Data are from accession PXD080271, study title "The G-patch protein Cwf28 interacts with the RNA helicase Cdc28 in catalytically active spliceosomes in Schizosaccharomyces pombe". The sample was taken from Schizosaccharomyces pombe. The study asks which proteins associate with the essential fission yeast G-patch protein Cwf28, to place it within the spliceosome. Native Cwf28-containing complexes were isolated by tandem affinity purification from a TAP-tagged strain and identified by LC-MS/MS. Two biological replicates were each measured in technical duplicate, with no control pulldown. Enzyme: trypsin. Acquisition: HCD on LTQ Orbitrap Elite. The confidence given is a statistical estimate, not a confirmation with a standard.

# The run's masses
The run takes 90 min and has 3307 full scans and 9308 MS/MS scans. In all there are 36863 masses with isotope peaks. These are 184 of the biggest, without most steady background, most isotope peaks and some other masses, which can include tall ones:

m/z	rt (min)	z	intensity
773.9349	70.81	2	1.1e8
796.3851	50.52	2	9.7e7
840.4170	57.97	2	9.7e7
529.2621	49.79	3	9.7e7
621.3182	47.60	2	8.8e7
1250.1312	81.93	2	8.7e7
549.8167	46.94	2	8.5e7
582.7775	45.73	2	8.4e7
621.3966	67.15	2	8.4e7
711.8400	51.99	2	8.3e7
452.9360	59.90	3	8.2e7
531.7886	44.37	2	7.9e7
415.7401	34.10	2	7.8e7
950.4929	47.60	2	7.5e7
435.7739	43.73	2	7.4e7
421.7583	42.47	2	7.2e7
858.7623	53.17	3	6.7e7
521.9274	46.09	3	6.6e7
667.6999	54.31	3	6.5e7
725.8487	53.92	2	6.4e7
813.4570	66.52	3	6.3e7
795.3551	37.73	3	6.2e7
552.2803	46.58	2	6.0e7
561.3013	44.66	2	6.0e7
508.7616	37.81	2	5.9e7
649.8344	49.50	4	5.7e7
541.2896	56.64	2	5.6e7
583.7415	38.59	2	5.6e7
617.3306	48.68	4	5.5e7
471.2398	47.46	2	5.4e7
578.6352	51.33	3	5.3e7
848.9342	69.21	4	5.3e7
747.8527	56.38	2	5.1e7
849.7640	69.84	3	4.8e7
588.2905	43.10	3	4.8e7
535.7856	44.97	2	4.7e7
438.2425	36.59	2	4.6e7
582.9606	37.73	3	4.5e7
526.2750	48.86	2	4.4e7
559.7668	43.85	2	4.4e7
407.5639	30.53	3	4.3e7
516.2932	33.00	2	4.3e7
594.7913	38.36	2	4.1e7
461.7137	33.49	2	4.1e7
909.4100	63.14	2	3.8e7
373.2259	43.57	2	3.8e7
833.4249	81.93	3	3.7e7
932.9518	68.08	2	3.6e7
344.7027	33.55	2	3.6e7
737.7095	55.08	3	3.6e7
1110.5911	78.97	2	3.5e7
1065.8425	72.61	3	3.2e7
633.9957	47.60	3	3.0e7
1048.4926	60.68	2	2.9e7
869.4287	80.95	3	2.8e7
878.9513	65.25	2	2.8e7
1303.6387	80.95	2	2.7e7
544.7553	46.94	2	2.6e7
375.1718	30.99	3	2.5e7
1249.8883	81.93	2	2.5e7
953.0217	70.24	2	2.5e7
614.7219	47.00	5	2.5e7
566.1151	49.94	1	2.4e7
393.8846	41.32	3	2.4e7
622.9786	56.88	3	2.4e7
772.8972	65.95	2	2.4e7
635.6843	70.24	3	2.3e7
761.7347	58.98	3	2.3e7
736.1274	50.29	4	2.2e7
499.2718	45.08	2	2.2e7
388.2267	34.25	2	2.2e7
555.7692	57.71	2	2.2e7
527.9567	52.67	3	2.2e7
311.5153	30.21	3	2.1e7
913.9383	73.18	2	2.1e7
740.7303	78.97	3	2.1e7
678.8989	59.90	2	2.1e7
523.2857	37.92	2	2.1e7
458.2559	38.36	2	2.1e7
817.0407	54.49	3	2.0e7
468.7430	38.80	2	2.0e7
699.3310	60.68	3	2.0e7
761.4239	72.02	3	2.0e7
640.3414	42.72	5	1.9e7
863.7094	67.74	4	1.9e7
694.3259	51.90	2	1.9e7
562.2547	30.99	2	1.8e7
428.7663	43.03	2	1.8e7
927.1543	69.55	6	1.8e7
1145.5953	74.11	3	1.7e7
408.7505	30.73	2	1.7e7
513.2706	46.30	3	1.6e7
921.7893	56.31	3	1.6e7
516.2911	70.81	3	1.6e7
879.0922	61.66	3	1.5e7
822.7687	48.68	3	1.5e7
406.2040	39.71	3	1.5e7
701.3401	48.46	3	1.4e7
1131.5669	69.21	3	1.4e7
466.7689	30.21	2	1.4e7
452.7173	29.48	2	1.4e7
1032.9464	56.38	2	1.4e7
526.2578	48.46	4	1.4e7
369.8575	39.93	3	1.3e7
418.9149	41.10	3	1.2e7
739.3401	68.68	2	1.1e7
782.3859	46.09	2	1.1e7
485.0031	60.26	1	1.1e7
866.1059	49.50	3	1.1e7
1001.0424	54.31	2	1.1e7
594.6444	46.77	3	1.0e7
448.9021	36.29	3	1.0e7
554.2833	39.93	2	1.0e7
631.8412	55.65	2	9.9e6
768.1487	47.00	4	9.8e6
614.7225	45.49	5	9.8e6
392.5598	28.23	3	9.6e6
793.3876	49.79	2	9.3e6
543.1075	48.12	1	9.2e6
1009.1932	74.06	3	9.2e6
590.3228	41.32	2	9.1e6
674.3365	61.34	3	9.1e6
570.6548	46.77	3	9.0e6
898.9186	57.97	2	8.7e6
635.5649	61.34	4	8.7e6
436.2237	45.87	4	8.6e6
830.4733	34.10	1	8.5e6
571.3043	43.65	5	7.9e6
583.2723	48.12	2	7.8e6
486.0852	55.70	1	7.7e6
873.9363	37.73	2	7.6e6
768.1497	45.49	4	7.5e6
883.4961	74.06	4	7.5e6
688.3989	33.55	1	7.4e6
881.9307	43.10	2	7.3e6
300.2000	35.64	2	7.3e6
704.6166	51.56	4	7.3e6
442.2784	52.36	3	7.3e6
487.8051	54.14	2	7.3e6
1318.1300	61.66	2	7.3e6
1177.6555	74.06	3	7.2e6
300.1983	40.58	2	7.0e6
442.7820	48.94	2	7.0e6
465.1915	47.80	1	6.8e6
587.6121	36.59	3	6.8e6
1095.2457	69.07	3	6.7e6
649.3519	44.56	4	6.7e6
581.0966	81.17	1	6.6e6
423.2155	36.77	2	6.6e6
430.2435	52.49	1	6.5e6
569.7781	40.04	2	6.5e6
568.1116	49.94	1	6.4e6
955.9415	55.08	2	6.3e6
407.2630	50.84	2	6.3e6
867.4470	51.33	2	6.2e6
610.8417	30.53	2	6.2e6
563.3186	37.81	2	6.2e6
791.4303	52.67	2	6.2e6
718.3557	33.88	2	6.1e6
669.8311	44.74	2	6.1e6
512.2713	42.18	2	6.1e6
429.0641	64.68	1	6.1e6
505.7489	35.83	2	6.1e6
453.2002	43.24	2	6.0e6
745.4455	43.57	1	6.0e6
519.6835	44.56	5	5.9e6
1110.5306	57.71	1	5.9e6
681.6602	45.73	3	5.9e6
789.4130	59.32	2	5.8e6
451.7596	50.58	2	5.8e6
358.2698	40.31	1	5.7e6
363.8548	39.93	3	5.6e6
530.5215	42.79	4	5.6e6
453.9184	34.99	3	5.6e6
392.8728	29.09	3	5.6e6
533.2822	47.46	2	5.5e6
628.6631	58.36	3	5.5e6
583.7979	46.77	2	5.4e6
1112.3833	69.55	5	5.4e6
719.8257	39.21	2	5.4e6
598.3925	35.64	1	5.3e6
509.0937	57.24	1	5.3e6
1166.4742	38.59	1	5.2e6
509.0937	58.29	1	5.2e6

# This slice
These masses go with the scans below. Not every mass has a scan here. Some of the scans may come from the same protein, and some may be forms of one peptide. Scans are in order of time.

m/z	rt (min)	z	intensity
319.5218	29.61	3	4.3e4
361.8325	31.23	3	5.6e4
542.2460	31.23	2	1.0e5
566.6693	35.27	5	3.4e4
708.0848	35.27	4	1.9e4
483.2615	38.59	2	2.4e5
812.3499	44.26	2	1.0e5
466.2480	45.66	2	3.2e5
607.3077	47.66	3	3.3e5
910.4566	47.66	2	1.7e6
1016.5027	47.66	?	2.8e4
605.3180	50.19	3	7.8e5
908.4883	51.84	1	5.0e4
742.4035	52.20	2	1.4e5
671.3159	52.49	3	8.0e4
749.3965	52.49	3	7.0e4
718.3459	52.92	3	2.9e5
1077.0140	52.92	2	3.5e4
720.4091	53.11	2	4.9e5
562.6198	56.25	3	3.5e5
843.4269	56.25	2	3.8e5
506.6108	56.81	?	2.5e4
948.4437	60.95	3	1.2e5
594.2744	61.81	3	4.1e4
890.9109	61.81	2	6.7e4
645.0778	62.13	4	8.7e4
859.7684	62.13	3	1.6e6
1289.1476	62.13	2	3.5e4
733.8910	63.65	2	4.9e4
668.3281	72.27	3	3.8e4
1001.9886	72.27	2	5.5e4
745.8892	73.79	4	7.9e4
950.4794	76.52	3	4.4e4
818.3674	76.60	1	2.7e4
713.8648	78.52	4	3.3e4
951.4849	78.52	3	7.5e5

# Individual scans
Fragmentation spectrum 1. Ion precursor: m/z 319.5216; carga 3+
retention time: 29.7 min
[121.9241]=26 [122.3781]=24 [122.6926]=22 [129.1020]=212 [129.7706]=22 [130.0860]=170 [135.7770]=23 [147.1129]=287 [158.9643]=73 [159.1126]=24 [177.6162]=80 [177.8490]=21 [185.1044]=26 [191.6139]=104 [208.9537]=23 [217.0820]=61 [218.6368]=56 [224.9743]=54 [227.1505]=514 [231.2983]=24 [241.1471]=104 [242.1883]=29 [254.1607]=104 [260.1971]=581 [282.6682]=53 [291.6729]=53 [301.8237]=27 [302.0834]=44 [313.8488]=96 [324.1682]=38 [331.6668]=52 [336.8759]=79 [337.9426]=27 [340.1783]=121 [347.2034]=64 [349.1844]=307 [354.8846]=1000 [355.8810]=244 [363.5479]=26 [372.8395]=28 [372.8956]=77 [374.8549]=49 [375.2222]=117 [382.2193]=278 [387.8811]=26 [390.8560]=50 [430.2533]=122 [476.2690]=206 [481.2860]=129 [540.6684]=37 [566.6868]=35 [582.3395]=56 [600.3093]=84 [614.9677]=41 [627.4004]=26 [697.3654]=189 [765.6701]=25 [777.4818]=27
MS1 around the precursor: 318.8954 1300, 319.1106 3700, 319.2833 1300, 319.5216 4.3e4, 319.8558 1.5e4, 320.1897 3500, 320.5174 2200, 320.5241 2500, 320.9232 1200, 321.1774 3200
Likeliest peptide: PRQVTDIK
Conf.: 0.99
Annotation: 129.10 = y1-H2O, 130.09 = y1-NH3, 147.11 = y1, 191.61 = b3++, 217.08 = TD internal, 241.15 = b4++, 242.19 = y2-H2O, 254.16 = b2, 260.20 = y2, 282.67 = b5-H2O++, 291.67 = b5++, 313.85 = parent-NH3+++, 340.18 = b6-H2O++, 349.18 = b6++, 375.22 = y3, 382.22 = b3, 430.25 = y7++, 476.27 = y4, 481.29 = b4, 582.34 = b5, 697.37 = b6

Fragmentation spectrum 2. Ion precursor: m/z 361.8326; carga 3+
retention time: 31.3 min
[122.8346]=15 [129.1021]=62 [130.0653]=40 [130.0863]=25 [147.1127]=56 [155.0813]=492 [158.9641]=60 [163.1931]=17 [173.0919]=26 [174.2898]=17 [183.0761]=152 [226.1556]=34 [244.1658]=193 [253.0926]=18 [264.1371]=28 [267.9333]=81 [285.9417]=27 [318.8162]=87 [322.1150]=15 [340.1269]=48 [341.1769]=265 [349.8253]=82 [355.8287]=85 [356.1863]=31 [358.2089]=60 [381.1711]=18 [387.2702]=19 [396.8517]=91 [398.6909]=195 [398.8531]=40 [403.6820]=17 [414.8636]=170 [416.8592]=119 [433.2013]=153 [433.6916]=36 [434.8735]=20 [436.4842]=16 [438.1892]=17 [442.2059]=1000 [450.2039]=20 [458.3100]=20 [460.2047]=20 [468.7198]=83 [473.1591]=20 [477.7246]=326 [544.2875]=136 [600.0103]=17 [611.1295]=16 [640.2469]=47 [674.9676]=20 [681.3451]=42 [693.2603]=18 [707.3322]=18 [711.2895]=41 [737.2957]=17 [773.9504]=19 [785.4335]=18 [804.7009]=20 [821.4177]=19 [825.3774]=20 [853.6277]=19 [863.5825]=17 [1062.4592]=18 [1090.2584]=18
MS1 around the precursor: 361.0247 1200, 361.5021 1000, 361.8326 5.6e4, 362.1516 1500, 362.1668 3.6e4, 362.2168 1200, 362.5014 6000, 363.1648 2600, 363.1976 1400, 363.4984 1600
Likeliest peptide: EASDHWNPK
Conf.: 0.99
Annotation: 129.10 = y1-H2O, 130.09 = y1-NH3, 147.11 = y1, 173.09 = a2, 183.08 = b2-H2O, 226.16 = y2-H2O, 244.17 = y2, 253.09 = DH internal, 264.14 = y4-NH3++, 318.82 = y8+++, 322.12 = SDH-H2O internal, 340.13 = SDH internal, 341.18 = y5++, 355.83 = parent-H2O+++, 358.21 = y3, 398.69 = y6++, 433.20 = y7-H2O++, 433.69 = y7-NH3++, 438.19 = HWN internal, 442.21 = y7++, 468.72 = y8-H2O++, 477.72 = y8++, 544.29 = y4, 681.35 = y5

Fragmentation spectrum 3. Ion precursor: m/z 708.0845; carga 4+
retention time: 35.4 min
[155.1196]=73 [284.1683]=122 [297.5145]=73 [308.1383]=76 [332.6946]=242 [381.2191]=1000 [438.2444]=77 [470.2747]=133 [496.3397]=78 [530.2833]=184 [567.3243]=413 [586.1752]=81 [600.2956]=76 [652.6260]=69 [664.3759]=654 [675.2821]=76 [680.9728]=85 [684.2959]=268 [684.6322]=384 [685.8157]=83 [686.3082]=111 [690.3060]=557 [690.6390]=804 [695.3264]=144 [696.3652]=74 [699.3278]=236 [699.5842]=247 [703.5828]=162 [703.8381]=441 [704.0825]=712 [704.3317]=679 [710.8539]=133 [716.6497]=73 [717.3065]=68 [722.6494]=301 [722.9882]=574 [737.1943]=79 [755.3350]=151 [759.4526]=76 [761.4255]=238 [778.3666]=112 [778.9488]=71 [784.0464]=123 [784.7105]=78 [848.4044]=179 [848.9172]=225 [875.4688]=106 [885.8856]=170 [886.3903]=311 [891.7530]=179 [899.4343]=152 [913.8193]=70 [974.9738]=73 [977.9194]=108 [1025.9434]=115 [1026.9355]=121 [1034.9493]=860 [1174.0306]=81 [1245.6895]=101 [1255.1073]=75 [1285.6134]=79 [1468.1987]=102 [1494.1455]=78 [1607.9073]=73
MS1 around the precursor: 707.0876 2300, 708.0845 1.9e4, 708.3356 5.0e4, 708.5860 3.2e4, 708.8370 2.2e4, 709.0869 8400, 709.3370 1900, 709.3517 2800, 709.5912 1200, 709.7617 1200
Likeliest peptide: ASSSFHESSLTSSTHSHPSNPPPPPTR
Conf.: 0.90
Annotation: 284.17 = y5++, 332.69 = y6++, 381.22 = y7++, 438.24 = y8++, 470.27 = y4, 530.28 = y10++, 567.32 = y5, 664.38 = y6, 690.31 = b20+++, 690.64 = b20+++ 13C, 703.58 = parent-H2O++++, 703.84 = parent-NH3++++, 704.08 = parent-NH3++++ 13C, 704.33 = parent-NH3++++ 13C2, 710.85 = y13++, 722.65 = b21+++, 722.99 = b21+++ 13C, 761.43 = y7, 784.05 = y22+++, 848.40 = y16++, 875.47 = y8, 885.89 = b17++, 886.39 = b17++ 13C, 977.92 = b19++, 1025.94 = b20-H2O++, 1034.95 = b20++

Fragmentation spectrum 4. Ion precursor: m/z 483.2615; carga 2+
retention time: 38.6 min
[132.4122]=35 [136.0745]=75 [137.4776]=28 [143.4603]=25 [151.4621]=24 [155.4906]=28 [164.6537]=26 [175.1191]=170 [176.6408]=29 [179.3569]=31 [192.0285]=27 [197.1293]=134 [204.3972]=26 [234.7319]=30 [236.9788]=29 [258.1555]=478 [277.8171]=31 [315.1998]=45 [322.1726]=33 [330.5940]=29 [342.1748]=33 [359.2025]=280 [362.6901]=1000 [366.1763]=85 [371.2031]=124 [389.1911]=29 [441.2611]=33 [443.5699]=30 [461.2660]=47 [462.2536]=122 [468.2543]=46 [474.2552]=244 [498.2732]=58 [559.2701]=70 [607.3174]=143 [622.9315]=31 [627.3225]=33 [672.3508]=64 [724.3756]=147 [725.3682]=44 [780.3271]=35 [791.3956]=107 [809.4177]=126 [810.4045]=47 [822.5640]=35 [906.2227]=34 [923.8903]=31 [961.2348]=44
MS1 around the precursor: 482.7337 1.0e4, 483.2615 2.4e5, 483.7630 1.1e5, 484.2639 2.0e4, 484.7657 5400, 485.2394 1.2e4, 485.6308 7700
Likeliest peptide: (pyro)-QLPERPSR
Conf.: 0.95
Annotation: 175.12 = y1, 197.13 = a2, 258.16 = y4++, 322.17 = b3, 342.17 = y3-NH3, 359.20 = y3, 362.69 = y6-NH3++, 371.20 = y6++, 474.26 = parent-H2O++, 498.27 = y4-NH3, 607.32 = b5, 627.32 = y5-NH3, 724.38 = y6-NH3, 791.40 = b7

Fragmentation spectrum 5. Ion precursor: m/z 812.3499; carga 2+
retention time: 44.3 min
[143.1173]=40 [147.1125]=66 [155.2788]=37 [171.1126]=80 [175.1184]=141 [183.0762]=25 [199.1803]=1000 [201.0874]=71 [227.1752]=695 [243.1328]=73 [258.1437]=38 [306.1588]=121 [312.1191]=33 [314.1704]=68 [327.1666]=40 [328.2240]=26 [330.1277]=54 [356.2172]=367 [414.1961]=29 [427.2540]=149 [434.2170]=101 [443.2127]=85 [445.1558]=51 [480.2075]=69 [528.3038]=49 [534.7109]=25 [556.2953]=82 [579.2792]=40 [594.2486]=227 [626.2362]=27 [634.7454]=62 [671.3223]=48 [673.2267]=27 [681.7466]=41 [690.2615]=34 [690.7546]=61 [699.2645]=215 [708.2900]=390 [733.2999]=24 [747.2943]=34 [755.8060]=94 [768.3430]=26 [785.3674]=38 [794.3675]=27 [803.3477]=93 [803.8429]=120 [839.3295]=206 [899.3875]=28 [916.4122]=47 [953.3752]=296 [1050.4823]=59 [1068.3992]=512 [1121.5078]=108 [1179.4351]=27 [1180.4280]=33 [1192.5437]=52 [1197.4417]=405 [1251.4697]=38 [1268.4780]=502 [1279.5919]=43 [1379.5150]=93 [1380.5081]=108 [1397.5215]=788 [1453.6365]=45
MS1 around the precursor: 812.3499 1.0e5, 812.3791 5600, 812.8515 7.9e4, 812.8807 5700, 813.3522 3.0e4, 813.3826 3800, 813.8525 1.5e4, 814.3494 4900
Likeliest peptide: LIEAEDNMNC(cam)QMR
Conf.: 0.99
Annotation: 175.12 = y1, 183.08 = EA-H2O internal, 199.18 = a2, 201.09 = EA internal, 227.18 = b2, 243.13 = IE internal, 306.16 = y2, 312.12 = EAE-H2O internal, 314.17 = IEA internal, 328.22 = a3, 330.13 = EAE internal, 356.22 = b3, 427.25 = b4, 434.22 = y3, 443.21 = IEAE internal, 445.16 = EAED internal, 528.30 = a5, 556.30 = b5, 594.25 = y4, 626.24 = y10-NH3++, 634.75 = y10++, 671.32 = b6, 690.26 = y11-H2O++, 690.75 = y11-NH3++, 699.26 = y11++, 708.29 = y5, 747.29 = y12-NH3++, 755.81 = y12++, 768.34 = b7-NH3, 785.37 = b7, 803.35 = parent-H2O++, 803.84 = parent-H2O++ 13C, 839.33 = y6, 899.39 = b8-NH3, 916.41 = b8, 953.38 = y7, 1068.40 = y8, 1179.44 = y9-H2O, 1180.43 = y9-H2O 13C, 1197.44 = y9, 1268.48 = y10, 1379.52 = y11-H2O, 1380.51 = y11-H2O 13C, 1397.52 = y11

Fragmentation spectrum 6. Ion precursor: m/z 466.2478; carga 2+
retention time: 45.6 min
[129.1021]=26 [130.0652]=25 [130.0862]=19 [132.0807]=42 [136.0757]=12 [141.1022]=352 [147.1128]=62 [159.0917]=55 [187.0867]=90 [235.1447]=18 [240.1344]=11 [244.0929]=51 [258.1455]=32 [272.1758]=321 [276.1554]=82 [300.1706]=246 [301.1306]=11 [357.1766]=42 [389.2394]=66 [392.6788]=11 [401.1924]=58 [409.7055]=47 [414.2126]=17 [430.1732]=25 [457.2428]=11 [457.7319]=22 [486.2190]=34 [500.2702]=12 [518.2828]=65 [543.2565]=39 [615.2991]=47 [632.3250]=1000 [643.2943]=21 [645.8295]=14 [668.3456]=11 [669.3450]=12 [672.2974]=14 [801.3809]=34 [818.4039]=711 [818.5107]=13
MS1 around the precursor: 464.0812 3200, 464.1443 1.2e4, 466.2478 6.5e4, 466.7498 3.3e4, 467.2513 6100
Likeliest peptide: LWNEIEK
Conf.: 0.99
Annotation: 129.10 = y1-H2O, 130.09 = y1-NH3, 147.11 = y1, 159.09 = imm(W), 244.09 = NE internal, 258.15 = y2-H2O, 272.18 = a2, 276.16 = y2, 300.17 = b2, 301.13 = WN internal, 357.18 = NEI internal, 389.24 = y3, 401.19 = y6-NH3++, 409.71 = y6++, 414.21 = b3, 430.17 = WNE internal, 457.24 = parent-H2O++, 457.73 = parent-NH3++, 486.22 = NEIE internal, 500.27 = y4-H2O, 518.28 = y4, 543.26 = b4, 615.30 = y5-NH3, 632.33 = y5, 801.38 = y6-NH3, 818.40 = y6

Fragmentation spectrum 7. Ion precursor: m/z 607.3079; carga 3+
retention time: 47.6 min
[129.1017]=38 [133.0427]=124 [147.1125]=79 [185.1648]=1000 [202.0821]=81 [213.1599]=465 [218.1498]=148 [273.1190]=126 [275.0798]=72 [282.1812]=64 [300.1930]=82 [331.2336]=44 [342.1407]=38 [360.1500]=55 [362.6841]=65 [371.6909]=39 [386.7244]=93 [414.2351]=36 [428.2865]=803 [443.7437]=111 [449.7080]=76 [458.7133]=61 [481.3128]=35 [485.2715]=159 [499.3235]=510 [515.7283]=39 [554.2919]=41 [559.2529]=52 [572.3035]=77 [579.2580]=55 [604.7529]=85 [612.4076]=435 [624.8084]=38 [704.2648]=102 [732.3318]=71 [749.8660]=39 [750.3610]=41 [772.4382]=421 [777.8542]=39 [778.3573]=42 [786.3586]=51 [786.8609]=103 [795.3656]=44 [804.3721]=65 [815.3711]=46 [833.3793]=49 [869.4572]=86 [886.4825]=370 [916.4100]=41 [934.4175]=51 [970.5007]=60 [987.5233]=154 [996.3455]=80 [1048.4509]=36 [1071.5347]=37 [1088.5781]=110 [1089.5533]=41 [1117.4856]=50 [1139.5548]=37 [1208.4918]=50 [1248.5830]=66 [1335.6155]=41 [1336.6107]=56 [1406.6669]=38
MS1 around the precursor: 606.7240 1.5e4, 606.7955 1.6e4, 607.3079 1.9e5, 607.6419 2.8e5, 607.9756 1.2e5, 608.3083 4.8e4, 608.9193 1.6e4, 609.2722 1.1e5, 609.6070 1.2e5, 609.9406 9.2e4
Likeliest peptide: VISNASC(cam)TTNC(cam)LAPLAK
Conf.: 0.99
Annotation: 129.10 = y1-H2O, 133.04 = imm(C(cam)), 147.11 = y1, 185.16 = a2, 202.08 = SN internal, 213.16 = b2, 218.15 = y2, 273.12 = SNA internal, 275.08 = NC(cam) internal, 282.18 = b3-H2O, 300.19 = b3, 331.23 = y3, 360.15 = SNAS internal, 386.72 = y7++, 414.24 = b4, 428.29 = y4, 443.74 = y8++, 485.27 = b5, 499.32 = y5, 554.29 = b6-H2O, 572.30 = b6, 612.41 = y6, 624.81 = y11++, 732.33 = b7, 772.44 = y7, 795.37 = y15-H2O++, 804.37 = y15++, 815.37 = b8-H2O, 833.38 = b8, 869.46 = y8-NH3, 886.48 = y8, 916.41 = b9-H2O, 934.42 = b9, 970.50 = y9-NH3, 987.52 = y9, 1088.58 = y10, 1208.49 = b11, 1406.67 = y13

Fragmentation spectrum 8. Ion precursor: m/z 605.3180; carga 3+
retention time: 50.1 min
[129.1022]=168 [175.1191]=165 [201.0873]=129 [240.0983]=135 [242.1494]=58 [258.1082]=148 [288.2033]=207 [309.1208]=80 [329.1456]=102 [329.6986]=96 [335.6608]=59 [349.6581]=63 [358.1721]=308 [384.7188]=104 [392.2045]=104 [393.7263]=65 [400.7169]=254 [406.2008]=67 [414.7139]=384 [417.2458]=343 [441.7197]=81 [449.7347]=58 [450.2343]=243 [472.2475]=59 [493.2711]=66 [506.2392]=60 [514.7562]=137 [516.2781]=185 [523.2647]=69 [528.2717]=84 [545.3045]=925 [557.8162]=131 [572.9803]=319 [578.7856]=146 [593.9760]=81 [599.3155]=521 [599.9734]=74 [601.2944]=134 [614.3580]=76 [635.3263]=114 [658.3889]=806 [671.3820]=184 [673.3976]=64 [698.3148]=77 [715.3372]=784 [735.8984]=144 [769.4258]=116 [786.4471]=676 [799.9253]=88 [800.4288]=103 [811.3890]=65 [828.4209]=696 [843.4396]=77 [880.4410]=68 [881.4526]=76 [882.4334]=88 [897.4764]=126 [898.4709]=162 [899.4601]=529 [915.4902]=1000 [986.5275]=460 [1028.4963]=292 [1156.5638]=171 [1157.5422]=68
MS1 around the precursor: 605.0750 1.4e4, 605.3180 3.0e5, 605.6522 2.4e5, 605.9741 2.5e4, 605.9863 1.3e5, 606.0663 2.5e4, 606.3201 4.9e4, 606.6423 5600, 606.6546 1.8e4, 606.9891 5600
Likeliest peptide: KQSQENLAEQLQELR
Conf.: 0.99
Annotation: 175.12 = y1, 201.09 = AE internal, 240.10 = QE-H2O internal, 242.15 = QL internal, 258.11 = QE internal, 288.20 = y2, 329.15 = AEQ internal, 329.70 = y5++, 349.66 = b6-NH3++, 358.17 = b6++, 384.72 = y6-H2O++, 393.73 = y6++, 406.20 = b7-NH3++, 414.71 = b7++, 417.25 = y3, 441.72 = b8-NH3++, 449.73 = y7-NH3++, 450.23 = b8++, 472.25 = b4, 506.24 = b9-NH3++, 514.76 = b9++, 545.30 = y4, 578.79 = b10++, 599.32 = parent-H2O+++, 601.29 = b5, 635.33 = b11++, 658.39 = y5, 698.31 = b6-NH3, 715.34 = b6, 769.43 = y6-NH3, 786.45 = y6, 800.43 = a7, 811.39 = b7-NH3, 828.42 = b7, 881.45 = b8-H2O, 882.43 = b8-NH3, 897.48 = y7-H2O, 898.47 = y7-NH3, 899.46 = b8, 915.49 = y7, 986.53 = y8, 1028.50 = b9, 1156.56 = b10

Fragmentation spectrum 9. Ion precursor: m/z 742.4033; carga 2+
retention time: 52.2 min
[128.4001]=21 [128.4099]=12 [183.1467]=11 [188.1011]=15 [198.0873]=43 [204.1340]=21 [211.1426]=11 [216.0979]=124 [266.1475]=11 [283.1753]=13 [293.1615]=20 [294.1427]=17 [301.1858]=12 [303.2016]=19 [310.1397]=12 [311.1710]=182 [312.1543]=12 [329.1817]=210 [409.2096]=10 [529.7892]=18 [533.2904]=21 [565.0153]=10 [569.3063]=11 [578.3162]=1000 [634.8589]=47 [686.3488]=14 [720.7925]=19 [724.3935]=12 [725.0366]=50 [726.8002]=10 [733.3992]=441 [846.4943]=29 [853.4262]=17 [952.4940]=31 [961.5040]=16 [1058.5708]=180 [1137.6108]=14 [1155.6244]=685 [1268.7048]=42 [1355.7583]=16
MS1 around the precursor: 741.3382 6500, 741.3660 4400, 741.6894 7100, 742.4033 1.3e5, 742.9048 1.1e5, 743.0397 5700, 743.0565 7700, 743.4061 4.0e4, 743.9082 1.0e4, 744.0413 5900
Likeliest peptide: QSLPPDLTVTEVGK
Conf.: 0.99
Annotation: 188.10 = a2, 198.09 = b2-H2O, 204.13 = y2, 211.14 = LP internal, 216.10 = b2, 301.19 = a3, 303.20 = y3, 310.14 = PPD internal, 311.17 = b3-H2O, 312.15 = b3-NH3, 329.18 = b3, 409.21 = b4-NH3, 529.79 = y10++, 533.29 = y5, 569.31 = y11-H2O++, 578.32 = y11++, 634.86 = y12++, 733.40 = y7, 846.49 = y8, 1058.57 = y10, 1137.61 = y11-H2O, 1155.62 = y11, 1268.70 = y12

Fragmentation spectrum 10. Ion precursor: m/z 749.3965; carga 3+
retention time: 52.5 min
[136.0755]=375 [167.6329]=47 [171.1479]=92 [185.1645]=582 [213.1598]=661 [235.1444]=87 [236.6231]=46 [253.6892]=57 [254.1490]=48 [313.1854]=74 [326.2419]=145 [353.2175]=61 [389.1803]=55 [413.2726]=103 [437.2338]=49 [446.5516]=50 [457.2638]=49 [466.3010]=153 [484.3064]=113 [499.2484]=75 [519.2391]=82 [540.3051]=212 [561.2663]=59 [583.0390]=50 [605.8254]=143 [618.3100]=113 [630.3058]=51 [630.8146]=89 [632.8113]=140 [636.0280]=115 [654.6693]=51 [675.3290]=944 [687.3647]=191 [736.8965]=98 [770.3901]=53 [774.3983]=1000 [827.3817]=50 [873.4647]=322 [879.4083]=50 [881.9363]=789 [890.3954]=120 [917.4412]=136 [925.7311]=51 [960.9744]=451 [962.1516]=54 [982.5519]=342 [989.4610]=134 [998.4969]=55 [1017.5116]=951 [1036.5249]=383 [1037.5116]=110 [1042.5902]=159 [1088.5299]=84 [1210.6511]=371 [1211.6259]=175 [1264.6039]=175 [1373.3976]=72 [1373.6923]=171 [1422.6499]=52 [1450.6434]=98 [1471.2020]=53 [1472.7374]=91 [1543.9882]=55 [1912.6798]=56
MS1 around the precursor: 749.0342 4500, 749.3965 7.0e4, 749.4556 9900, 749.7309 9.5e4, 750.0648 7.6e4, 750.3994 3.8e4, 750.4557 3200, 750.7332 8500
Likeliest peptide: VIISAPSKDAPMYVVGVNEEK
Conf.: 0.99
Annotation: 136.08 = imm(Y), 185.16 = a2, 213.16 = b2, 313.19 = PSK internal, 326.24 = b3, 413.27 = b4, 437.23 = y8++, 466.30 = b5-H2O, 484.31 = b5, 499.25 = PSKDA internal, 519.24 = y4, 540.31 = b11++, 605.83 = b12++, 618.31 = y5, 632.81 = y11++, 675.33 = y6, 687.36 = b13++, 736.90 = b14++, 774.40 = y7, 873.46 = y8, 881.94 = y16++, 917.44 = y17++, 960.97 = y18++, 982.55 = b10, 1017.51 = y19++, 1036.52 = y9, 1210.65 = b12, 1264.60 = y11, 1373.69 = b13

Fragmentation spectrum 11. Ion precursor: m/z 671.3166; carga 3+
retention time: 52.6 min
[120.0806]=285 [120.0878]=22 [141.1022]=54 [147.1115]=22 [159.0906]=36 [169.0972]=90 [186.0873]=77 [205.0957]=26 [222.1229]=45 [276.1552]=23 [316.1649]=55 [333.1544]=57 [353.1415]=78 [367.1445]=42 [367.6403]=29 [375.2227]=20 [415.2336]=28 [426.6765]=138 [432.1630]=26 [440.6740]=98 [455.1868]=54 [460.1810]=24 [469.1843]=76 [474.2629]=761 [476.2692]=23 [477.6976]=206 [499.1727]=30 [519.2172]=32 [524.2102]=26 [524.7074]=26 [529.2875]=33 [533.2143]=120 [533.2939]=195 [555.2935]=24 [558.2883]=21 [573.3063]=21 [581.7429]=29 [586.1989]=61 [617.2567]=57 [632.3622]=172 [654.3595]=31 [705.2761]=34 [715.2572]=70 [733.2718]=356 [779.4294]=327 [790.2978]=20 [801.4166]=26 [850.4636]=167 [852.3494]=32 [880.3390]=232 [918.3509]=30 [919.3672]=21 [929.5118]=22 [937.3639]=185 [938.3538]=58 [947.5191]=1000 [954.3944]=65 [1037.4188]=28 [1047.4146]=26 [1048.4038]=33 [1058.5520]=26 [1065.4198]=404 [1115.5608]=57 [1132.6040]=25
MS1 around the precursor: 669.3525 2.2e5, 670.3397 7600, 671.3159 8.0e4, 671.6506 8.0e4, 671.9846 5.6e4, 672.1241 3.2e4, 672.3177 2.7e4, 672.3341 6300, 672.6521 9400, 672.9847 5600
Likeliest peptide: C(cam)SHNSFFGQPAFVGTVEK
Conf.: 0.99
Annotation: 120.08 = imm(F), 141.10 = PA-CO internal, 147.11 = y1, 169.10 = PA internal, 186.09 = GQ internal, 205.10 = FG internal, 276.16 = y2, 316.16 = PAF internal, 333.15 = FGQ internal, 367.14 = b6++, 375.22 = y3, 415.23 = PAFV internal, 432.16 = b7-NH3++, 440.67 = b7++, 460.18 = b8-H2O++, 469.18 = b8++, 474.26 = y9++, 476.27 = y4, 499.17 = b4, 524.21 = b9-H2O++, 524.71 = b9-NH3++, 529.29 = y10-H2O++, 533.21 = b9++, 533.29 = y5, 558.29 = y11-NH3++, 573.31 = PAFVGT internal, 581.74 = b10++, 586.20 = b5, 617.26 = b11++, 632.36 = y6, 705.28 = a6, 715.26 = b6-H2O, 733.27 = b6, 779.43 = y7, 850.46 = y8, 852.35 = a7, 880.34 = b7, 929.51 = y9-H2O, 937.36 = b8, 947.52 = y9, 1037.42 = a9, 1047.41 = b9-H2O, 1048.40 = b9-NH3, 1058.55 = y10-NH3, 1065.42 = b9, 1115.56 = y11-NH3, 1132.60 = y11

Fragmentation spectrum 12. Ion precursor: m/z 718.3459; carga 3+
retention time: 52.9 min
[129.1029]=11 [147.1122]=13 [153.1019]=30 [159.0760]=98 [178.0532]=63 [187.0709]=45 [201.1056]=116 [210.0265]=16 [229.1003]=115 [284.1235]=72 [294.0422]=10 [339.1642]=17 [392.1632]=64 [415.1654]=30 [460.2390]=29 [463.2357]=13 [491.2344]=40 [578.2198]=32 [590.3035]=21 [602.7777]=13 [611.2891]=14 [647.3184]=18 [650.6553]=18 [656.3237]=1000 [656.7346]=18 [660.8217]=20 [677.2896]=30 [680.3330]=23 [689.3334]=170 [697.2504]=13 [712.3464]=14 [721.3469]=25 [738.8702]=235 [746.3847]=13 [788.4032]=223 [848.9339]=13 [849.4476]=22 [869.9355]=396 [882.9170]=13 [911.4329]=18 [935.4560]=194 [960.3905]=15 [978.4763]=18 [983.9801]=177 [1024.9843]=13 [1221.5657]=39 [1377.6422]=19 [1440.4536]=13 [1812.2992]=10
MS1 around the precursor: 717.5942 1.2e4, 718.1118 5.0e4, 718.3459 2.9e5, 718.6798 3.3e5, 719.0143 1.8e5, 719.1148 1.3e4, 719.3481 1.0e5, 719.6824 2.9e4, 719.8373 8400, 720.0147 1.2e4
Likeliest peptide: DAPMYVVGVNEEKFNPSEK
Conf.: 0.99
Annotation: 129.10 = y1-H2O, 147.11 = y1, 159.08 = a2, 187.07 = b2, 201.11 = PM-CO internal, 229.10 = PM internal, 284.12 = b3, 392.16 = PMY internal, 415.17 = b4, 460.24 = y4, 491.23 = PMYV internal, 578.22 = b5, 590.30 = PMYVV internal, 602.78 = y10-NH3++, 611.29 = y10++, 647.32 = PMYVVG internal, 656.32 = y17+++, 660.82 = y11++, 677.29 = b6, 680.33 = y12-H2O++, 689.33 = y12++, 712.35 = parent-H2O+++, 721.35 = y6, 738.87 = y13++, 788.40 = y14++, 849.45 = y7, 869.94 = y15++, 935.46 = y16++, 978.48 = y8, 983.98 = y17++, 1221.57 = y10, 1377.64 = y12

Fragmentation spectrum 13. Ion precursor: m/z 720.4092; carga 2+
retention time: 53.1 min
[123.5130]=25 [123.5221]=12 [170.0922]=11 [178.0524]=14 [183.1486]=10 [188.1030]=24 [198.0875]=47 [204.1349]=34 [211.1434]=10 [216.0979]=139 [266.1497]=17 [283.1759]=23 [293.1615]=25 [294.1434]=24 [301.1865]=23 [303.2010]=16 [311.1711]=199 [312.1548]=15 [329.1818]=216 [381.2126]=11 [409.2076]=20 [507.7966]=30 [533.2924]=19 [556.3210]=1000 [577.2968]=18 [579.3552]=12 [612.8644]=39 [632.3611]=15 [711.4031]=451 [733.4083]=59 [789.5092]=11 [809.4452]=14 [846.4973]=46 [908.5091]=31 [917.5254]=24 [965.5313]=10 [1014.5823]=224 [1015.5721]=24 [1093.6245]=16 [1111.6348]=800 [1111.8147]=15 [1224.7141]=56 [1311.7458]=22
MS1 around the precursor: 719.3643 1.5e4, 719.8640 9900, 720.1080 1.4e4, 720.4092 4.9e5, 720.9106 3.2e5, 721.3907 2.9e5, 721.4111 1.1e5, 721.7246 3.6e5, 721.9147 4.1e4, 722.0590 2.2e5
Likeliest peptide: QSLPPALTVTEVGK
Conf.: 0.99
Annotation: 183.15 = LP-CO internal, 188.10 = a2, 198.09 = b2-H2O, 204.13 = y2, 211.14 = LP internal, 216.10 = b2, 266.15 = PPA internal, 301.19 = a3, 303.20 = y3, 311.17 = b3-H2O, 312.15 = b3-NH3, 329.18 = b3, 409.21 = b4-NH3, 507.80 = y10++, 533.29 = y5, 556.32 = y11++, 577.30 = b6-NH3, 612.86 = y12++, 632.36 = y6, 711.40 = parent-H2O++, 733.41 = y7, 846.50 = y8, 917.53 = y9, 1014.58 = y10, 1093.62 = y11-H2O, 1111.63 = y11, 1224.71 = y12, 1311.75 = y13

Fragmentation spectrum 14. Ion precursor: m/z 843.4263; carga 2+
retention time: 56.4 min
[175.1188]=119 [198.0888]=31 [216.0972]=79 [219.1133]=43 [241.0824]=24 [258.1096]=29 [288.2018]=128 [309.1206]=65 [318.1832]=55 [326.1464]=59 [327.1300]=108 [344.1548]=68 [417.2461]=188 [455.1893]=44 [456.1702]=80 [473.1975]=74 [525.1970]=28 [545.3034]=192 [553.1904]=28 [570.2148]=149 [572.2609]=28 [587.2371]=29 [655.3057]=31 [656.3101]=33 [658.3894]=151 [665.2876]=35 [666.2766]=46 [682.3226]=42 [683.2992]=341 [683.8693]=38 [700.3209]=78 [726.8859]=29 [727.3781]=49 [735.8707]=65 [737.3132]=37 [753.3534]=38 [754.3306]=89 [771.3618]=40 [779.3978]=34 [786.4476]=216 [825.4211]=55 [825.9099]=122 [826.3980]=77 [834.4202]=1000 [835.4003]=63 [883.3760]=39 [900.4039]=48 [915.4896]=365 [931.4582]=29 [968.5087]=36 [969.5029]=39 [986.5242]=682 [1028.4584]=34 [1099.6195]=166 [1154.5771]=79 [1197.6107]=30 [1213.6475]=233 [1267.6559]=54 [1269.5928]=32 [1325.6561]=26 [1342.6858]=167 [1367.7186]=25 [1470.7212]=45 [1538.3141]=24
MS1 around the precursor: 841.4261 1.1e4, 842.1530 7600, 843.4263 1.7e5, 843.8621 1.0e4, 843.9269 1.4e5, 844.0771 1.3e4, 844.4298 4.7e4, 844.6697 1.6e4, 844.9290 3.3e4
Compared with scan 8, the neutral mass is about 128.09 Da lighter. The peaks in common include that scan's y1, y2, y3, y4, y5, y6, y7 and y8. Shifted by that mass: scan 8's b4 to 344.15 (b3 here), b5 to 473.20 (b4 here), b6 to 587.24 (b5 here), b7 to 700.32 (b6 here), b8 to 771.36 (b7 here).
Likeliest peptide: QSQENLAEQLQELR
Conf.: 0.99
Annotation: 175.12 = y1, 198.09 = b2-H2O, 216.10 = b2, 258.11 = QE internal, 288.20 = y2, 326.15 = b3-H2O, 327.13 = b3-NH3, 344.15 = b3, 417.25 = y3, 455.19 = b4-H2O, 456.17 = b4-NH3, 473.20 = b4, 545.30 = y4, 570.21 = b5-NH3, 587.24 = b5, 658.39 = y5, 682.32 = b6-H2O, 683.30 = b6-NH3, 700.32 = b6, 726.89 = y12-H2O++, 727.38 = y12-NH3++, 735.87 = y12++, 753.35 = b7-H2O, 754.33 = b7-NH3, 771.36 = b7, 779.40 = y13++, 786.45 = y6, 834.42 = parent-H2O++, 883.38 = b8-NH3, 900.40 = b8, 915.49 = y7, 968.51 = y8-H2O, 969.50 = y8-NH3, 986.52 = y8, 1028.46 = b9, 1099.62 = y9, 1213.65 = y10, 1269.59 = b11, 1325.66 = y11-NH3, 1342.69 = y11

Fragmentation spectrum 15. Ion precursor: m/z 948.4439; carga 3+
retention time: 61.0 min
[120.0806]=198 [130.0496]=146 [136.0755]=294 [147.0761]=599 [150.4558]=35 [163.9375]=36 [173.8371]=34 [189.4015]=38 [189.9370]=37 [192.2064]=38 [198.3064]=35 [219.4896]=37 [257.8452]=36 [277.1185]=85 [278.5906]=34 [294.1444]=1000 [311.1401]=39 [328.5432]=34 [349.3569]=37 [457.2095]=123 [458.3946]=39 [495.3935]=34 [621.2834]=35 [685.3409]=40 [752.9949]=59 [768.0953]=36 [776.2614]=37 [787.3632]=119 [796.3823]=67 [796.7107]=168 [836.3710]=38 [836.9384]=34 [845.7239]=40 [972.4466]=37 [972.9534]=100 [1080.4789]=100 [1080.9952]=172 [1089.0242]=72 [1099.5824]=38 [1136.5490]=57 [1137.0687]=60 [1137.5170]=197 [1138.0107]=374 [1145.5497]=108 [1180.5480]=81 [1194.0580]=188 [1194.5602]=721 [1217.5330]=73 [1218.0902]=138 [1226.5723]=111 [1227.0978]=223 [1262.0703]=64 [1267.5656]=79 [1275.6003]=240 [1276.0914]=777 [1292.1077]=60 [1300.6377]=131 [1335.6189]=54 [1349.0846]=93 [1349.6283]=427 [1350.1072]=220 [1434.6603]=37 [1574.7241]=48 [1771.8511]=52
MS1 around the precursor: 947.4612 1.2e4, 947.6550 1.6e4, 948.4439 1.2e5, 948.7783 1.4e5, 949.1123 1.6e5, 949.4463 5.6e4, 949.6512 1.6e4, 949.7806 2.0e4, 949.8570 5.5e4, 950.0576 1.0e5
Likeliest peptide: unknown

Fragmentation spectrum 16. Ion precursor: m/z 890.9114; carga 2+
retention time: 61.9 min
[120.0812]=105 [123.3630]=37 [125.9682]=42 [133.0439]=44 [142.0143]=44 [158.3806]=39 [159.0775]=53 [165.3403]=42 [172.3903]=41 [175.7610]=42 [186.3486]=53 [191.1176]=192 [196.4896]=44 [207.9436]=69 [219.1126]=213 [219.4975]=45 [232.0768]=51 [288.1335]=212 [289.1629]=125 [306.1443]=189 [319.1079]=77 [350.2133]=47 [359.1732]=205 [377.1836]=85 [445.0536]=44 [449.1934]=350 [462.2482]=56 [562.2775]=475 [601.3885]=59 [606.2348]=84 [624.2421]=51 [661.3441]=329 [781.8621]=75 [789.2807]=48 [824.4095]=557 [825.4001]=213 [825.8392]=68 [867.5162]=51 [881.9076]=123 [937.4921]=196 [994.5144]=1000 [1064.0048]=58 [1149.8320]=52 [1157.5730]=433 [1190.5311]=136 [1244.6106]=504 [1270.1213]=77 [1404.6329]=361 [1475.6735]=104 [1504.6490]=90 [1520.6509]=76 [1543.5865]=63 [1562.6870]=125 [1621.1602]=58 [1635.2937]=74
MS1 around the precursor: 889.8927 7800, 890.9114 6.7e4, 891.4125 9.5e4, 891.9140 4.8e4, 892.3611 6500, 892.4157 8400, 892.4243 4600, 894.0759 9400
Likeliest peptide: AFSAC(cam)SYGLYVLC(cam)NR
Conf.: 0.99
Annotation: 120.08 = imm(F), 133.04 = imm(C(cam)), 159.08 = SA internal, 191.12 = a2, 219.11 = b2, 232.08 = AC(cam) internal, 288.13 = b3-H2O, 289.16 = y2, 306.14 = b3, 319.11 = SAC(cam) internal, 359.17 = b4-H2O, 377.18 = b4, 449.19 = y3, 562.28 = y4, 606.23 = b6-H2O, 624.24 = b6, 661.34 = y5, 781.86 = y13++, 824.41 = y6, 881.91 = parent-H2O++, 937.49 = y7, 994.51 = y8, 1157.57 = y9, 1244.61 = y10, 1404.63 = y11, 1475.67 = y12

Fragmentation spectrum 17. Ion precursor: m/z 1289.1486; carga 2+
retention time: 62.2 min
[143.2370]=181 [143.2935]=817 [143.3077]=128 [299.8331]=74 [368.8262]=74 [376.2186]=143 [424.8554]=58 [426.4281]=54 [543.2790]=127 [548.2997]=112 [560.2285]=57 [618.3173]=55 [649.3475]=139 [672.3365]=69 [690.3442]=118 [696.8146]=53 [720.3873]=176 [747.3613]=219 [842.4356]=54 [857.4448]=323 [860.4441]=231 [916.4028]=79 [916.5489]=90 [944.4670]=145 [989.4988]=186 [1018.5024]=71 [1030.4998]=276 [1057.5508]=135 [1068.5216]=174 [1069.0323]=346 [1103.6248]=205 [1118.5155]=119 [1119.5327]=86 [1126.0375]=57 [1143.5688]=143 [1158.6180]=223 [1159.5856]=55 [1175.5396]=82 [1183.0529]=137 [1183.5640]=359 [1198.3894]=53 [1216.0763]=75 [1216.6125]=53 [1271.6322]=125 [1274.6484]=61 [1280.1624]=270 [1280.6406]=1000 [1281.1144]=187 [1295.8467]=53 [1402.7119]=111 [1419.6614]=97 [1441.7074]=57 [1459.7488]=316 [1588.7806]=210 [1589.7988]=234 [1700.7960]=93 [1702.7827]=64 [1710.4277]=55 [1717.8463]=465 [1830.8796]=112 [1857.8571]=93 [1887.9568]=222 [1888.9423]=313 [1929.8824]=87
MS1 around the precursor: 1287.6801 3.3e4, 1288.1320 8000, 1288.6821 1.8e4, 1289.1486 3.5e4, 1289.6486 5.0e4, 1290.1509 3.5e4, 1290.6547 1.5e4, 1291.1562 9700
Likeliest peptide: VINDTFGIEEGLMTTVHATTATQK
Conf.: 0.99
Annotation: 376.22 = y3, 543.28 = b5, 548.30 = y5, 649.35 = y6, 672.34 = b6-H2O, 690.34 = b6, 720.39 = y7, 747.36 = b7, 842.44 = b8-H2O, 857.44 = y8, 860.44 = b8, 944.47 = y18++, 989.50 = b9, 1057.55 = y10, 1068.52 = y20++, 1069.03 = y20++ 13C, 1118.52 = b10, 1126.04 = y21++, 1143.57 = b22-NH3++, 1158.62 = y11, 1175.54 = b11, 1183.05 = y22++, 1183.56 = y22++ 13C, 1216.08 = b23++, 1271.63 = b12-NH3, 1280.16 = parent-H2O++, 1280.64 = parent-NH3++, 1402.71 = y13, 1419.66 = b13, 1441.71 = y14-H2O, 1459.75 = y14, 1588.78 = y15, 1700.80 = y16-NH3, 1717.85 = y16, 1830.88 = y17, 1857.86 = b17, 1887.96 = y18

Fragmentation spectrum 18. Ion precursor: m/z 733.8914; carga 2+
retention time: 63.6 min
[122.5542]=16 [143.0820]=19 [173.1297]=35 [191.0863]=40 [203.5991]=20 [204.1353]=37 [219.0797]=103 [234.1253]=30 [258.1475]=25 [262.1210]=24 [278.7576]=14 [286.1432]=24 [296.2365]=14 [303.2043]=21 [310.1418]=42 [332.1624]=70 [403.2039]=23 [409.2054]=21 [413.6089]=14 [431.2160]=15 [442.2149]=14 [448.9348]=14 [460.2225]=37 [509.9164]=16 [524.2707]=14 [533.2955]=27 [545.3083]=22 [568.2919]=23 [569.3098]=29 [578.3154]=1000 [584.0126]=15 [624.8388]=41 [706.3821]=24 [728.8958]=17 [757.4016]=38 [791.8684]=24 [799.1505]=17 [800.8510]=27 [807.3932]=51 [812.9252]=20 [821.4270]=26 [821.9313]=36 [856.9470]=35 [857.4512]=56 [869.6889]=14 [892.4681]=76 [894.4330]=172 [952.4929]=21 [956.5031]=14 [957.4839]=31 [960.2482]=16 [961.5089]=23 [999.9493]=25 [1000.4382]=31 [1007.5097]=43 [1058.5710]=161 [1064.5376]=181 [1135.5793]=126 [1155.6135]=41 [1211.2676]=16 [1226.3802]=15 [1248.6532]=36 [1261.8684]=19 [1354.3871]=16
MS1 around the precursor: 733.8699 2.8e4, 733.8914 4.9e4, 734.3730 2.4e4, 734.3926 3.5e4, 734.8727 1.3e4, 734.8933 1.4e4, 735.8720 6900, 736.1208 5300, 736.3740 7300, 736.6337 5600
Compared with scan 9, this peptide measures about 17.02 Da lighter. The peaks in common include scan 9's y2, y3, y5, y10, y11 and y11++.
Likeliest peptide: (pyro)-QSLPPDLTVTEVGK
Conf.: 0.90
Annotation: 204.14 = y2, 303.20 = y3, 310.14 = PPD internal, 409.21 = b4, 431.22 = TVTE internal, 524.27 = PPDLT internal, 533.30 = y5, 569.31 = y11-H2O++, 578.32 = y11++, 961.51 = y9, 1058.57 = y10, 1155.61 = y11

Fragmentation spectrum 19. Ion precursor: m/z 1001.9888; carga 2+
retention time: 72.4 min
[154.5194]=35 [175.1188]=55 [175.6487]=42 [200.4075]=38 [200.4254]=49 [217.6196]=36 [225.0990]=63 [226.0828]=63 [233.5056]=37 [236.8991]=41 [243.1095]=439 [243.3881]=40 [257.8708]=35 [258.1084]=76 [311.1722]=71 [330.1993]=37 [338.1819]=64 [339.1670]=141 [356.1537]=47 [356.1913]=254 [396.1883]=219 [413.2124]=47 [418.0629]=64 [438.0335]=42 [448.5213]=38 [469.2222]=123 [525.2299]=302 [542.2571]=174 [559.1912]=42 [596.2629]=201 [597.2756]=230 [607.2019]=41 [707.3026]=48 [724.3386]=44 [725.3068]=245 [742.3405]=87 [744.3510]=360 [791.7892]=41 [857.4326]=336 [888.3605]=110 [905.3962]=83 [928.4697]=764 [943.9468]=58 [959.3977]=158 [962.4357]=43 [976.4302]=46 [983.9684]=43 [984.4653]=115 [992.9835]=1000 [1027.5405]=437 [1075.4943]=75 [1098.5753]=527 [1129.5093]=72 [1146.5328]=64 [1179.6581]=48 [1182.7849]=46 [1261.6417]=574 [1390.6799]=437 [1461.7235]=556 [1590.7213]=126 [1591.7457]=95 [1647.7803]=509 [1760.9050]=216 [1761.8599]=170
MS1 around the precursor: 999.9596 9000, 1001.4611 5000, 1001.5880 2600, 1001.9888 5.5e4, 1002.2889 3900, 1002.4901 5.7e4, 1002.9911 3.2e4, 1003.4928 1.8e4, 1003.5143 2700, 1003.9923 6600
Likeliest peptide: QNLGEAEYAVALFQYMR
Conf.: 0.99
Annotation: 175.12 = y1, 225.10 = b2-H2O, 226.08 = b2-NH3, 243.11 = b2, 258.11 = GEA internal, 338.18 = b3-H2O, 339.17 = b3-NH3, 356.19 = b3, 396.19 = b4-NH3, 413.21 = b4, 469.22 = y3, 525.23 = b5-NH3, 542.26 = b5, 596.26 = b6-NH3, 597.28 = y4, 724.34 = b7-H2O, 725.31 = b7-NH3, 742.34 = b7, 744.35 = y5, 857.43 = y6, 888.36 = b8-NH3, 905.40 = b8, 928.47 = y7, 959.40 = b9-NH3, 976.43 = b9, 992.98 = parent-H2O++, 1027.54 = y8, 1075.49 = b10, 1098.58 = y9, 1129.51 = b11-NH3, 1146.53 = b11, 1261.64 = y10, 1390.68 = y11, 1461.72 = y12, 1647.78 = y14

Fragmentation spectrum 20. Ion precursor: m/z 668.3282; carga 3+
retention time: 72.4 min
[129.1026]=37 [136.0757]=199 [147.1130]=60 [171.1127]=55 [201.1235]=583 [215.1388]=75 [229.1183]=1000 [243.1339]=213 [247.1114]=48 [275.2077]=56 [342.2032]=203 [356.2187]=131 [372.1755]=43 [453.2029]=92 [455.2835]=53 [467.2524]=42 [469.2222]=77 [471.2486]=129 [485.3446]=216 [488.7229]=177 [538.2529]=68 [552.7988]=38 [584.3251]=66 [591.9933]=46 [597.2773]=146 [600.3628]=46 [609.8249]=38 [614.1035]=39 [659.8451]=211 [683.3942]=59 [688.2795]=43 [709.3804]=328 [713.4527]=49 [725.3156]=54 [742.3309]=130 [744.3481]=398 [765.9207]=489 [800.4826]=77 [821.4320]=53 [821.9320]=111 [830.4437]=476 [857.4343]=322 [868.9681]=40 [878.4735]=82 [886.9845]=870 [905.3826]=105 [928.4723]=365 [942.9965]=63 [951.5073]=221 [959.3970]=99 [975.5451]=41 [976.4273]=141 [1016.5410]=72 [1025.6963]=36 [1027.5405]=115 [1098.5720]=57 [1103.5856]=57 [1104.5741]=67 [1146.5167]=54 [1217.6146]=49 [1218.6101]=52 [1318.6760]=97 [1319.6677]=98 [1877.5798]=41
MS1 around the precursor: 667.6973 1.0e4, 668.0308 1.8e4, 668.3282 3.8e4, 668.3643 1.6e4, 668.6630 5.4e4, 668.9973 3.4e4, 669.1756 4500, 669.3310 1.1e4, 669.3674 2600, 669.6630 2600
The same neutral mass as scan 19, at another charge and at about the same time. Recurring here: that scan's b9, y3, y4, y5, y6, y7, y8 and y9.
Likeliest peptide: QNLGEAEYAVALFQYMR
Conf.: 0.99
Annotation: 136.08 = imm(Y), 469.22 = y3, 597.28 = y4, 725.32 = b7-NH3, 742.33 = b7, 744.35 = y5, 857.43 = y6, 905.38 = b8, 928.47 = y7, 959.40 = b9-NH3, 976.43 = b9, 1027.54 = y8, 1098.57 = y9

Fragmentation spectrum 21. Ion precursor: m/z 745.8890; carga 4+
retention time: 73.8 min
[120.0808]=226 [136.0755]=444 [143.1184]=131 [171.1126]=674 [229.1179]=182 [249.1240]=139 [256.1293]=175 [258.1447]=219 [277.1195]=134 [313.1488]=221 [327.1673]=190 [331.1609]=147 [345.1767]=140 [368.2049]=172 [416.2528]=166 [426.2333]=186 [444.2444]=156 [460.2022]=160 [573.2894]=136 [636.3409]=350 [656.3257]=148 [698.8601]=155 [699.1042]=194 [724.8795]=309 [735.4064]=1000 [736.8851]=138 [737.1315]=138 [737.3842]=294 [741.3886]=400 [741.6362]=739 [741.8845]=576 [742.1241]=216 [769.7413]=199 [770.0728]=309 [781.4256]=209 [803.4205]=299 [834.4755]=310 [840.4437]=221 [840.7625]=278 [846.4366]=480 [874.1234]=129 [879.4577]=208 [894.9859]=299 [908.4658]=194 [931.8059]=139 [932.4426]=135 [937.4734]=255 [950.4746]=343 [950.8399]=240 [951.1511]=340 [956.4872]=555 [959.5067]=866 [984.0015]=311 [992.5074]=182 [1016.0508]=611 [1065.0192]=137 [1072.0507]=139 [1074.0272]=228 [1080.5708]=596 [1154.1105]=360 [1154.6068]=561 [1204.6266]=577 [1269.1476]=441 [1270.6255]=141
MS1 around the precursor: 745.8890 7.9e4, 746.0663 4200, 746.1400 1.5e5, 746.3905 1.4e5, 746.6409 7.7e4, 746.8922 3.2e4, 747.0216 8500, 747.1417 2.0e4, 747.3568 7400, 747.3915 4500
Likeliest peptide: IGSSVETFEIENLLHLSNYVVEMTKK
Conf.: 0.99
Annotation: 120.08 = imm(F), 136.08 = imm(Y), 143.12 = a2, 171.11 = b2, 229.12 = VE internal, 249.12 = TF internal, 258.14 = b3, 277.12 = FE internal, 327.17 = b4-H2O, 331.16 = GSSV internal, 345.18 = b4, 368.20 = y6++, 416.25 = a5, 426.23 = b5-H2O, 444.24 = b5, 573.29 = b6, 636.34 = y5, 656.33 = b7-H2O, 724.88 = y12++, 735.41 = y6, 741.39 = parent-H2O++++, 741.64 = parent-NH3++++, 741.88 = parent-NH3++++ 13C, 769.74 = y19+++, 770.07 = y19+++ 13C, 781.43 = y13++, 803.42 = y20+++, 834.48 = y7, 846.44 = y21+++, 879.46 = y22+++, 894.99 = y15++, 908.47 = y23+++, 932.44 = b9-H2O, 937.47 = y24+++, 956.49 = y25+++, 959.51 = y16++, 992.51 = b18++, 1016.05 = y17++, 1072.05 = y18-NH3++, 1074.03 = b19++, 1080.57 = y18++, 1154.11 = y19++, 1154.61 = y19++ 13C, 1204.63 = y20++, 1269.15 = y21++

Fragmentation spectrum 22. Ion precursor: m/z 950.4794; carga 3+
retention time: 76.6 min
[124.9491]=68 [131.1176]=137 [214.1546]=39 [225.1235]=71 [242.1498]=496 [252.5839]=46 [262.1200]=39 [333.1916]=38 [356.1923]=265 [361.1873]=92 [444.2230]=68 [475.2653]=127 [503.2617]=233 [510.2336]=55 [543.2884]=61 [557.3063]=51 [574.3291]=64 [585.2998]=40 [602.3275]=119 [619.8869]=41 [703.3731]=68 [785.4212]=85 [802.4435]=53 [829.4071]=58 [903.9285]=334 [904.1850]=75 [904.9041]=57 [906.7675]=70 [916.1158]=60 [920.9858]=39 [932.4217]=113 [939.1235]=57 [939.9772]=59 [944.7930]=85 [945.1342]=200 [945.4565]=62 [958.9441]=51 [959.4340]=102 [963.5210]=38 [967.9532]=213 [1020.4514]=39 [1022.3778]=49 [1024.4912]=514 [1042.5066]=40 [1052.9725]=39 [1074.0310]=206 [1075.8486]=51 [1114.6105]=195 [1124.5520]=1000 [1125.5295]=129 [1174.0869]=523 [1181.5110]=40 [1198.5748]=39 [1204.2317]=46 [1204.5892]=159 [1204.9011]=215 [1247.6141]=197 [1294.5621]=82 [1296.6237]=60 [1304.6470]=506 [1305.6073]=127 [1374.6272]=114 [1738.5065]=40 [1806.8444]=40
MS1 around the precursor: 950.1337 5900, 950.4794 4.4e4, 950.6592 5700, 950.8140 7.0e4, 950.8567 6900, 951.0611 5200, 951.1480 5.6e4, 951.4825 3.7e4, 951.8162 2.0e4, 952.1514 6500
Likeliest peptide: LQNFVTVIQGLNDILDDKMDEATEK
Conf.: 0.90
Annotation: 214.15 = a2, 225.12 = b2-NH3, 242.15 = b2, 262.12 = NF internal, 356.19 = b3, 361.19 = NFV internal, 475.27 = a4, 503.26 = b4, 585.30 = b5-NH3, 602.33 = b5, 703.37 = b6, 785.42 = b7-NH3, 802.44 = b7, 903.93 = y16++, 944.79 = parent-NH3+++, 945.13 = parent-NH3+++ 13C, 958.94 = y17-H2O++, 959.43 = y17-NH3++, 967.95 = y17++, 1024.49 = y18++, 1074.03 = y19++, 1124.55 = y20++, 1174.09 = y21++, 1181.51 = y10, 1247.61 = y22++, 1304.65 = y23++, 1806.84 = y16

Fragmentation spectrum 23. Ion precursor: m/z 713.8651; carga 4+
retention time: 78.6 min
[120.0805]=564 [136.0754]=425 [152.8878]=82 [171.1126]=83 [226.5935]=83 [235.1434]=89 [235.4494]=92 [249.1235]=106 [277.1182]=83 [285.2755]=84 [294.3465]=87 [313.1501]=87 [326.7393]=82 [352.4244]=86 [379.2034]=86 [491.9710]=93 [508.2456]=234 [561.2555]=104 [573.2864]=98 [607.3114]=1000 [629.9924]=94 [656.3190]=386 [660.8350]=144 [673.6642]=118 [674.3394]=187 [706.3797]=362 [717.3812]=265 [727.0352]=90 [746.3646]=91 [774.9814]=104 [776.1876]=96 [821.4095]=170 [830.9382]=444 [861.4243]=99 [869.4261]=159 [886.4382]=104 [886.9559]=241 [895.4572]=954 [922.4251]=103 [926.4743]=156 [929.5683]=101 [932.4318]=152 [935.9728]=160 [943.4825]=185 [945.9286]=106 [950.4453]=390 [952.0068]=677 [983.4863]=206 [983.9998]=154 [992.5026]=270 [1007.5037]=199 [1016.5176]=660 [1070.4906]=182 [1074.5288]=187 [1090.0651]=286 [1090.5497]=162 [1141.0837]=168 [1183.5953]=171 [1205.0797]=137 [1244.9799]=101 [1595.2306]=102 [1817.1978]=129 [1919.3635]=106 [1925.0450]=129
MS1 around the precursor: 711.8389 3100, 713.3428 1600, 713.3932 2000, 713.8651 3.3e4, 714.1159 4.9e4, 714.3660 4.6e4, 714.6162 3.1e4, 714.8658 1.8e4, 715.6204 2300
Relative to scan 21, the neutral mass is about 128.10 Da lighter. The peaks in common include that scan's b2, b6 and b18++. Shifted by that mass, divided by the ion's charge: that scan's y5 to 508.25 (y4 here), y6 to 607.31 (y5 here), y7 to 706.38 (y6 here), y12++ to 660.84 (y11++ here), y13++ to 717.38 (y12++ here).
Likeliest peptide: IGSSVETFEIENLLHLSNYVVEMTK
Conf.: 0.99
Annotation: 120.08 = imm(F), 136.08 = imm(Y), 171.11 = b2, 249.12 = TF internal, 277.12 = FE internal, 379.20 = y3, 508.25 = y4, 573.29 = b6, 607.31 = y5, 656.32 = b7-H2O, 660.84 = y11++, 674.34 = b7, 706.38 = y6, 717.38 = y12++, 727.04 = y18+++, 821.41 = b8, 830.94 = y14++, 886.96 = y15-NH3++, 895.46 = y15++, 926.47 = b17-H2O++, 932.43 = b9-H2O, 943.48 = y16-NH3++, 950.45 = b9, 952.01 = y16++, 983.49 = y8, 984.00 = b18-NH3++, 992.50 = b18++, 1007.50 = y17-H2O++, 1016.52 = y17++, 1090.07 = y18++, 1183.60 = y10

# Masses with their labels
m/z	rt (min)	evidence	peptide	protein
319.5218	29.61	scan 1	PRQVTDIK	rpl3802
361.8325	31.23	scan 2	EASDHWNPK	cwf11
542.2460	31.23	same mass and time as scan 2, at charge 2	EASDHWNPK	cwf11
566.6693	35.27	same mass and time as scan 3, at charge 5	ASSSFHESSLTSSTHSHPSNPPPPPTR	rsd1
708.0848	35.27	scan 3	ASSSFHESSLTSSTHSHPSNPPPPPTR	rsd1
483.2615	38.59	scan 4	(pyro)-QLPERPSR	rpl3601 (or a close relative)
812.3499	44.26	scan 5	LIEAEDNMNC(cam)QMR	smd3
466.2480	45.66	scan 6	LWNEIEK	cwf11
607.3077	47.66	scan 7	VISNASC(cam)TTNC(cam)LAPLAK	tdh1 (or a close relative)
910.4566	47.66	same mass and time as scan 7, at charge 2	VISNASC(cam)TTNC(cam)LAPLAK	tdh1 (or a close relative)
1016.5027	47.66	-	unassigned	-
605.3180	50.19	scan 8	KQSQENLAEQLQELR	rpl35
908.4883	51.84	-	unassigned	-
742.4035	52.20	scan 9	QSLPPDLTVTEVGK	rpl3801
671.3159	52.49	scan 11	C(cam)SHNSFFGQPAFVGTVEK	cwf11
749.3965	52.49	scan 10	VIISAPSKDAPMYVVGVNEEK	tdh1
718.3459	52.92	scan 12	DAPMYVVGVNEEKFNPSEK	tdh1
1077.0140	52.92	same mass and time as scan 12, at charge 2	DAPMYVVGVNEEKFNPSEK	tdh1
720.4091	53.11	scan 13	QSLPPALTVTEVGK	rpl3802
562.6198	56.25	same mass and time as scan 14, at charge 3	QSQENLAEQLQELR	rpl35
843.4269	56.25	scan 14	QSQENLAEQLQELR	rpl35
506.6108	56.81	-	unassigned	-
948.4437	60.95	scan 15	unassigned	-
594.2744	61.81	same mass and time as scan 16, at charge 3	AFSAC(cam)SYGLYVLC(cam)NR	cwf11
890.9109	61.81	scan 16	AFSAC(cam)SYGLYVLC(cam)NR	cwf11
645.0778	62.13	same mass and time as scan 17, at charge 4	VINDTFGIEEGLMTTVHATTATQK	tdh1 (or a close relative)
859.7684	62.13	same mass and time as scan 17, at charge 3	VINDTFGIEEGLMTTVHATTATQK	tdh1 (or a close relative)
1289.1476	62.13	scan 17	VINDTFGIEEGLMTTVHATTATQK	tdh1 (or a close relative)
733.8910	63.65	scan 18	(pyro)-QSLPPDLTVTEVGK	rpl3801
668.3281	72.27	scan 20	QNLGEAEYAVALFQYMR	cwf11
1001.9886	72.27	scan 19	QNLGEAEYAVALFQYMR	cwf11
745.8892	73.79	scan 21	IGSSVETFEIENLLHLSNYVVEMTKK	cwf11
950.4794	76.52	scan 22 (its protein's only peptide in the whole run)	LQNFVTVIQGLNDILDDKMDEATEK	SPBC83.16c (rests on one peptide)
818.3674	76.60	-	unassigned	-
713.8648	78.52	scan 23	IGSSVETFEIENLLHLSNYVVEMTK	cwf11
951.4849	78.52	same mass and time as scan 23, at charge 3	IGSSVETFEIENLLHLSNYVVEMTK	cwf11

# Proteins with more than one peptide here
- Scans 1 and 13: 2 peptides of Large ribosomal subunit protein eL38B (rpl3802, Q09900). These scans cover residues 2-9 and 59-72 of its 74 residues.
- Scans 2, 6, 11, 16, 19, 20, 21 and 23: 7 peptides of Pre-mRNA-splicing factor cwf11 (cwf11, O94508). These scans cover residues 1108-1124, 1154-1171, 1190-1198, 1203-1217, 1229-1235 and 1254-1279 of its 1284 residues.
- Scans 7, 10, 12 and 17: 4 peptides of Glyceraldehyde-3-phosphate dehydrogenase 1 (tdh1, P78958). These scans cover residues 119-186 of its 336 residues. 2 of the peptides could also come from a close relative.
- Scans 8 and 14: 2 peptides of Large ribosomal subunit protein uL29 (rpl35, O74904). These scans cover residues 10-24 of its 122 residues.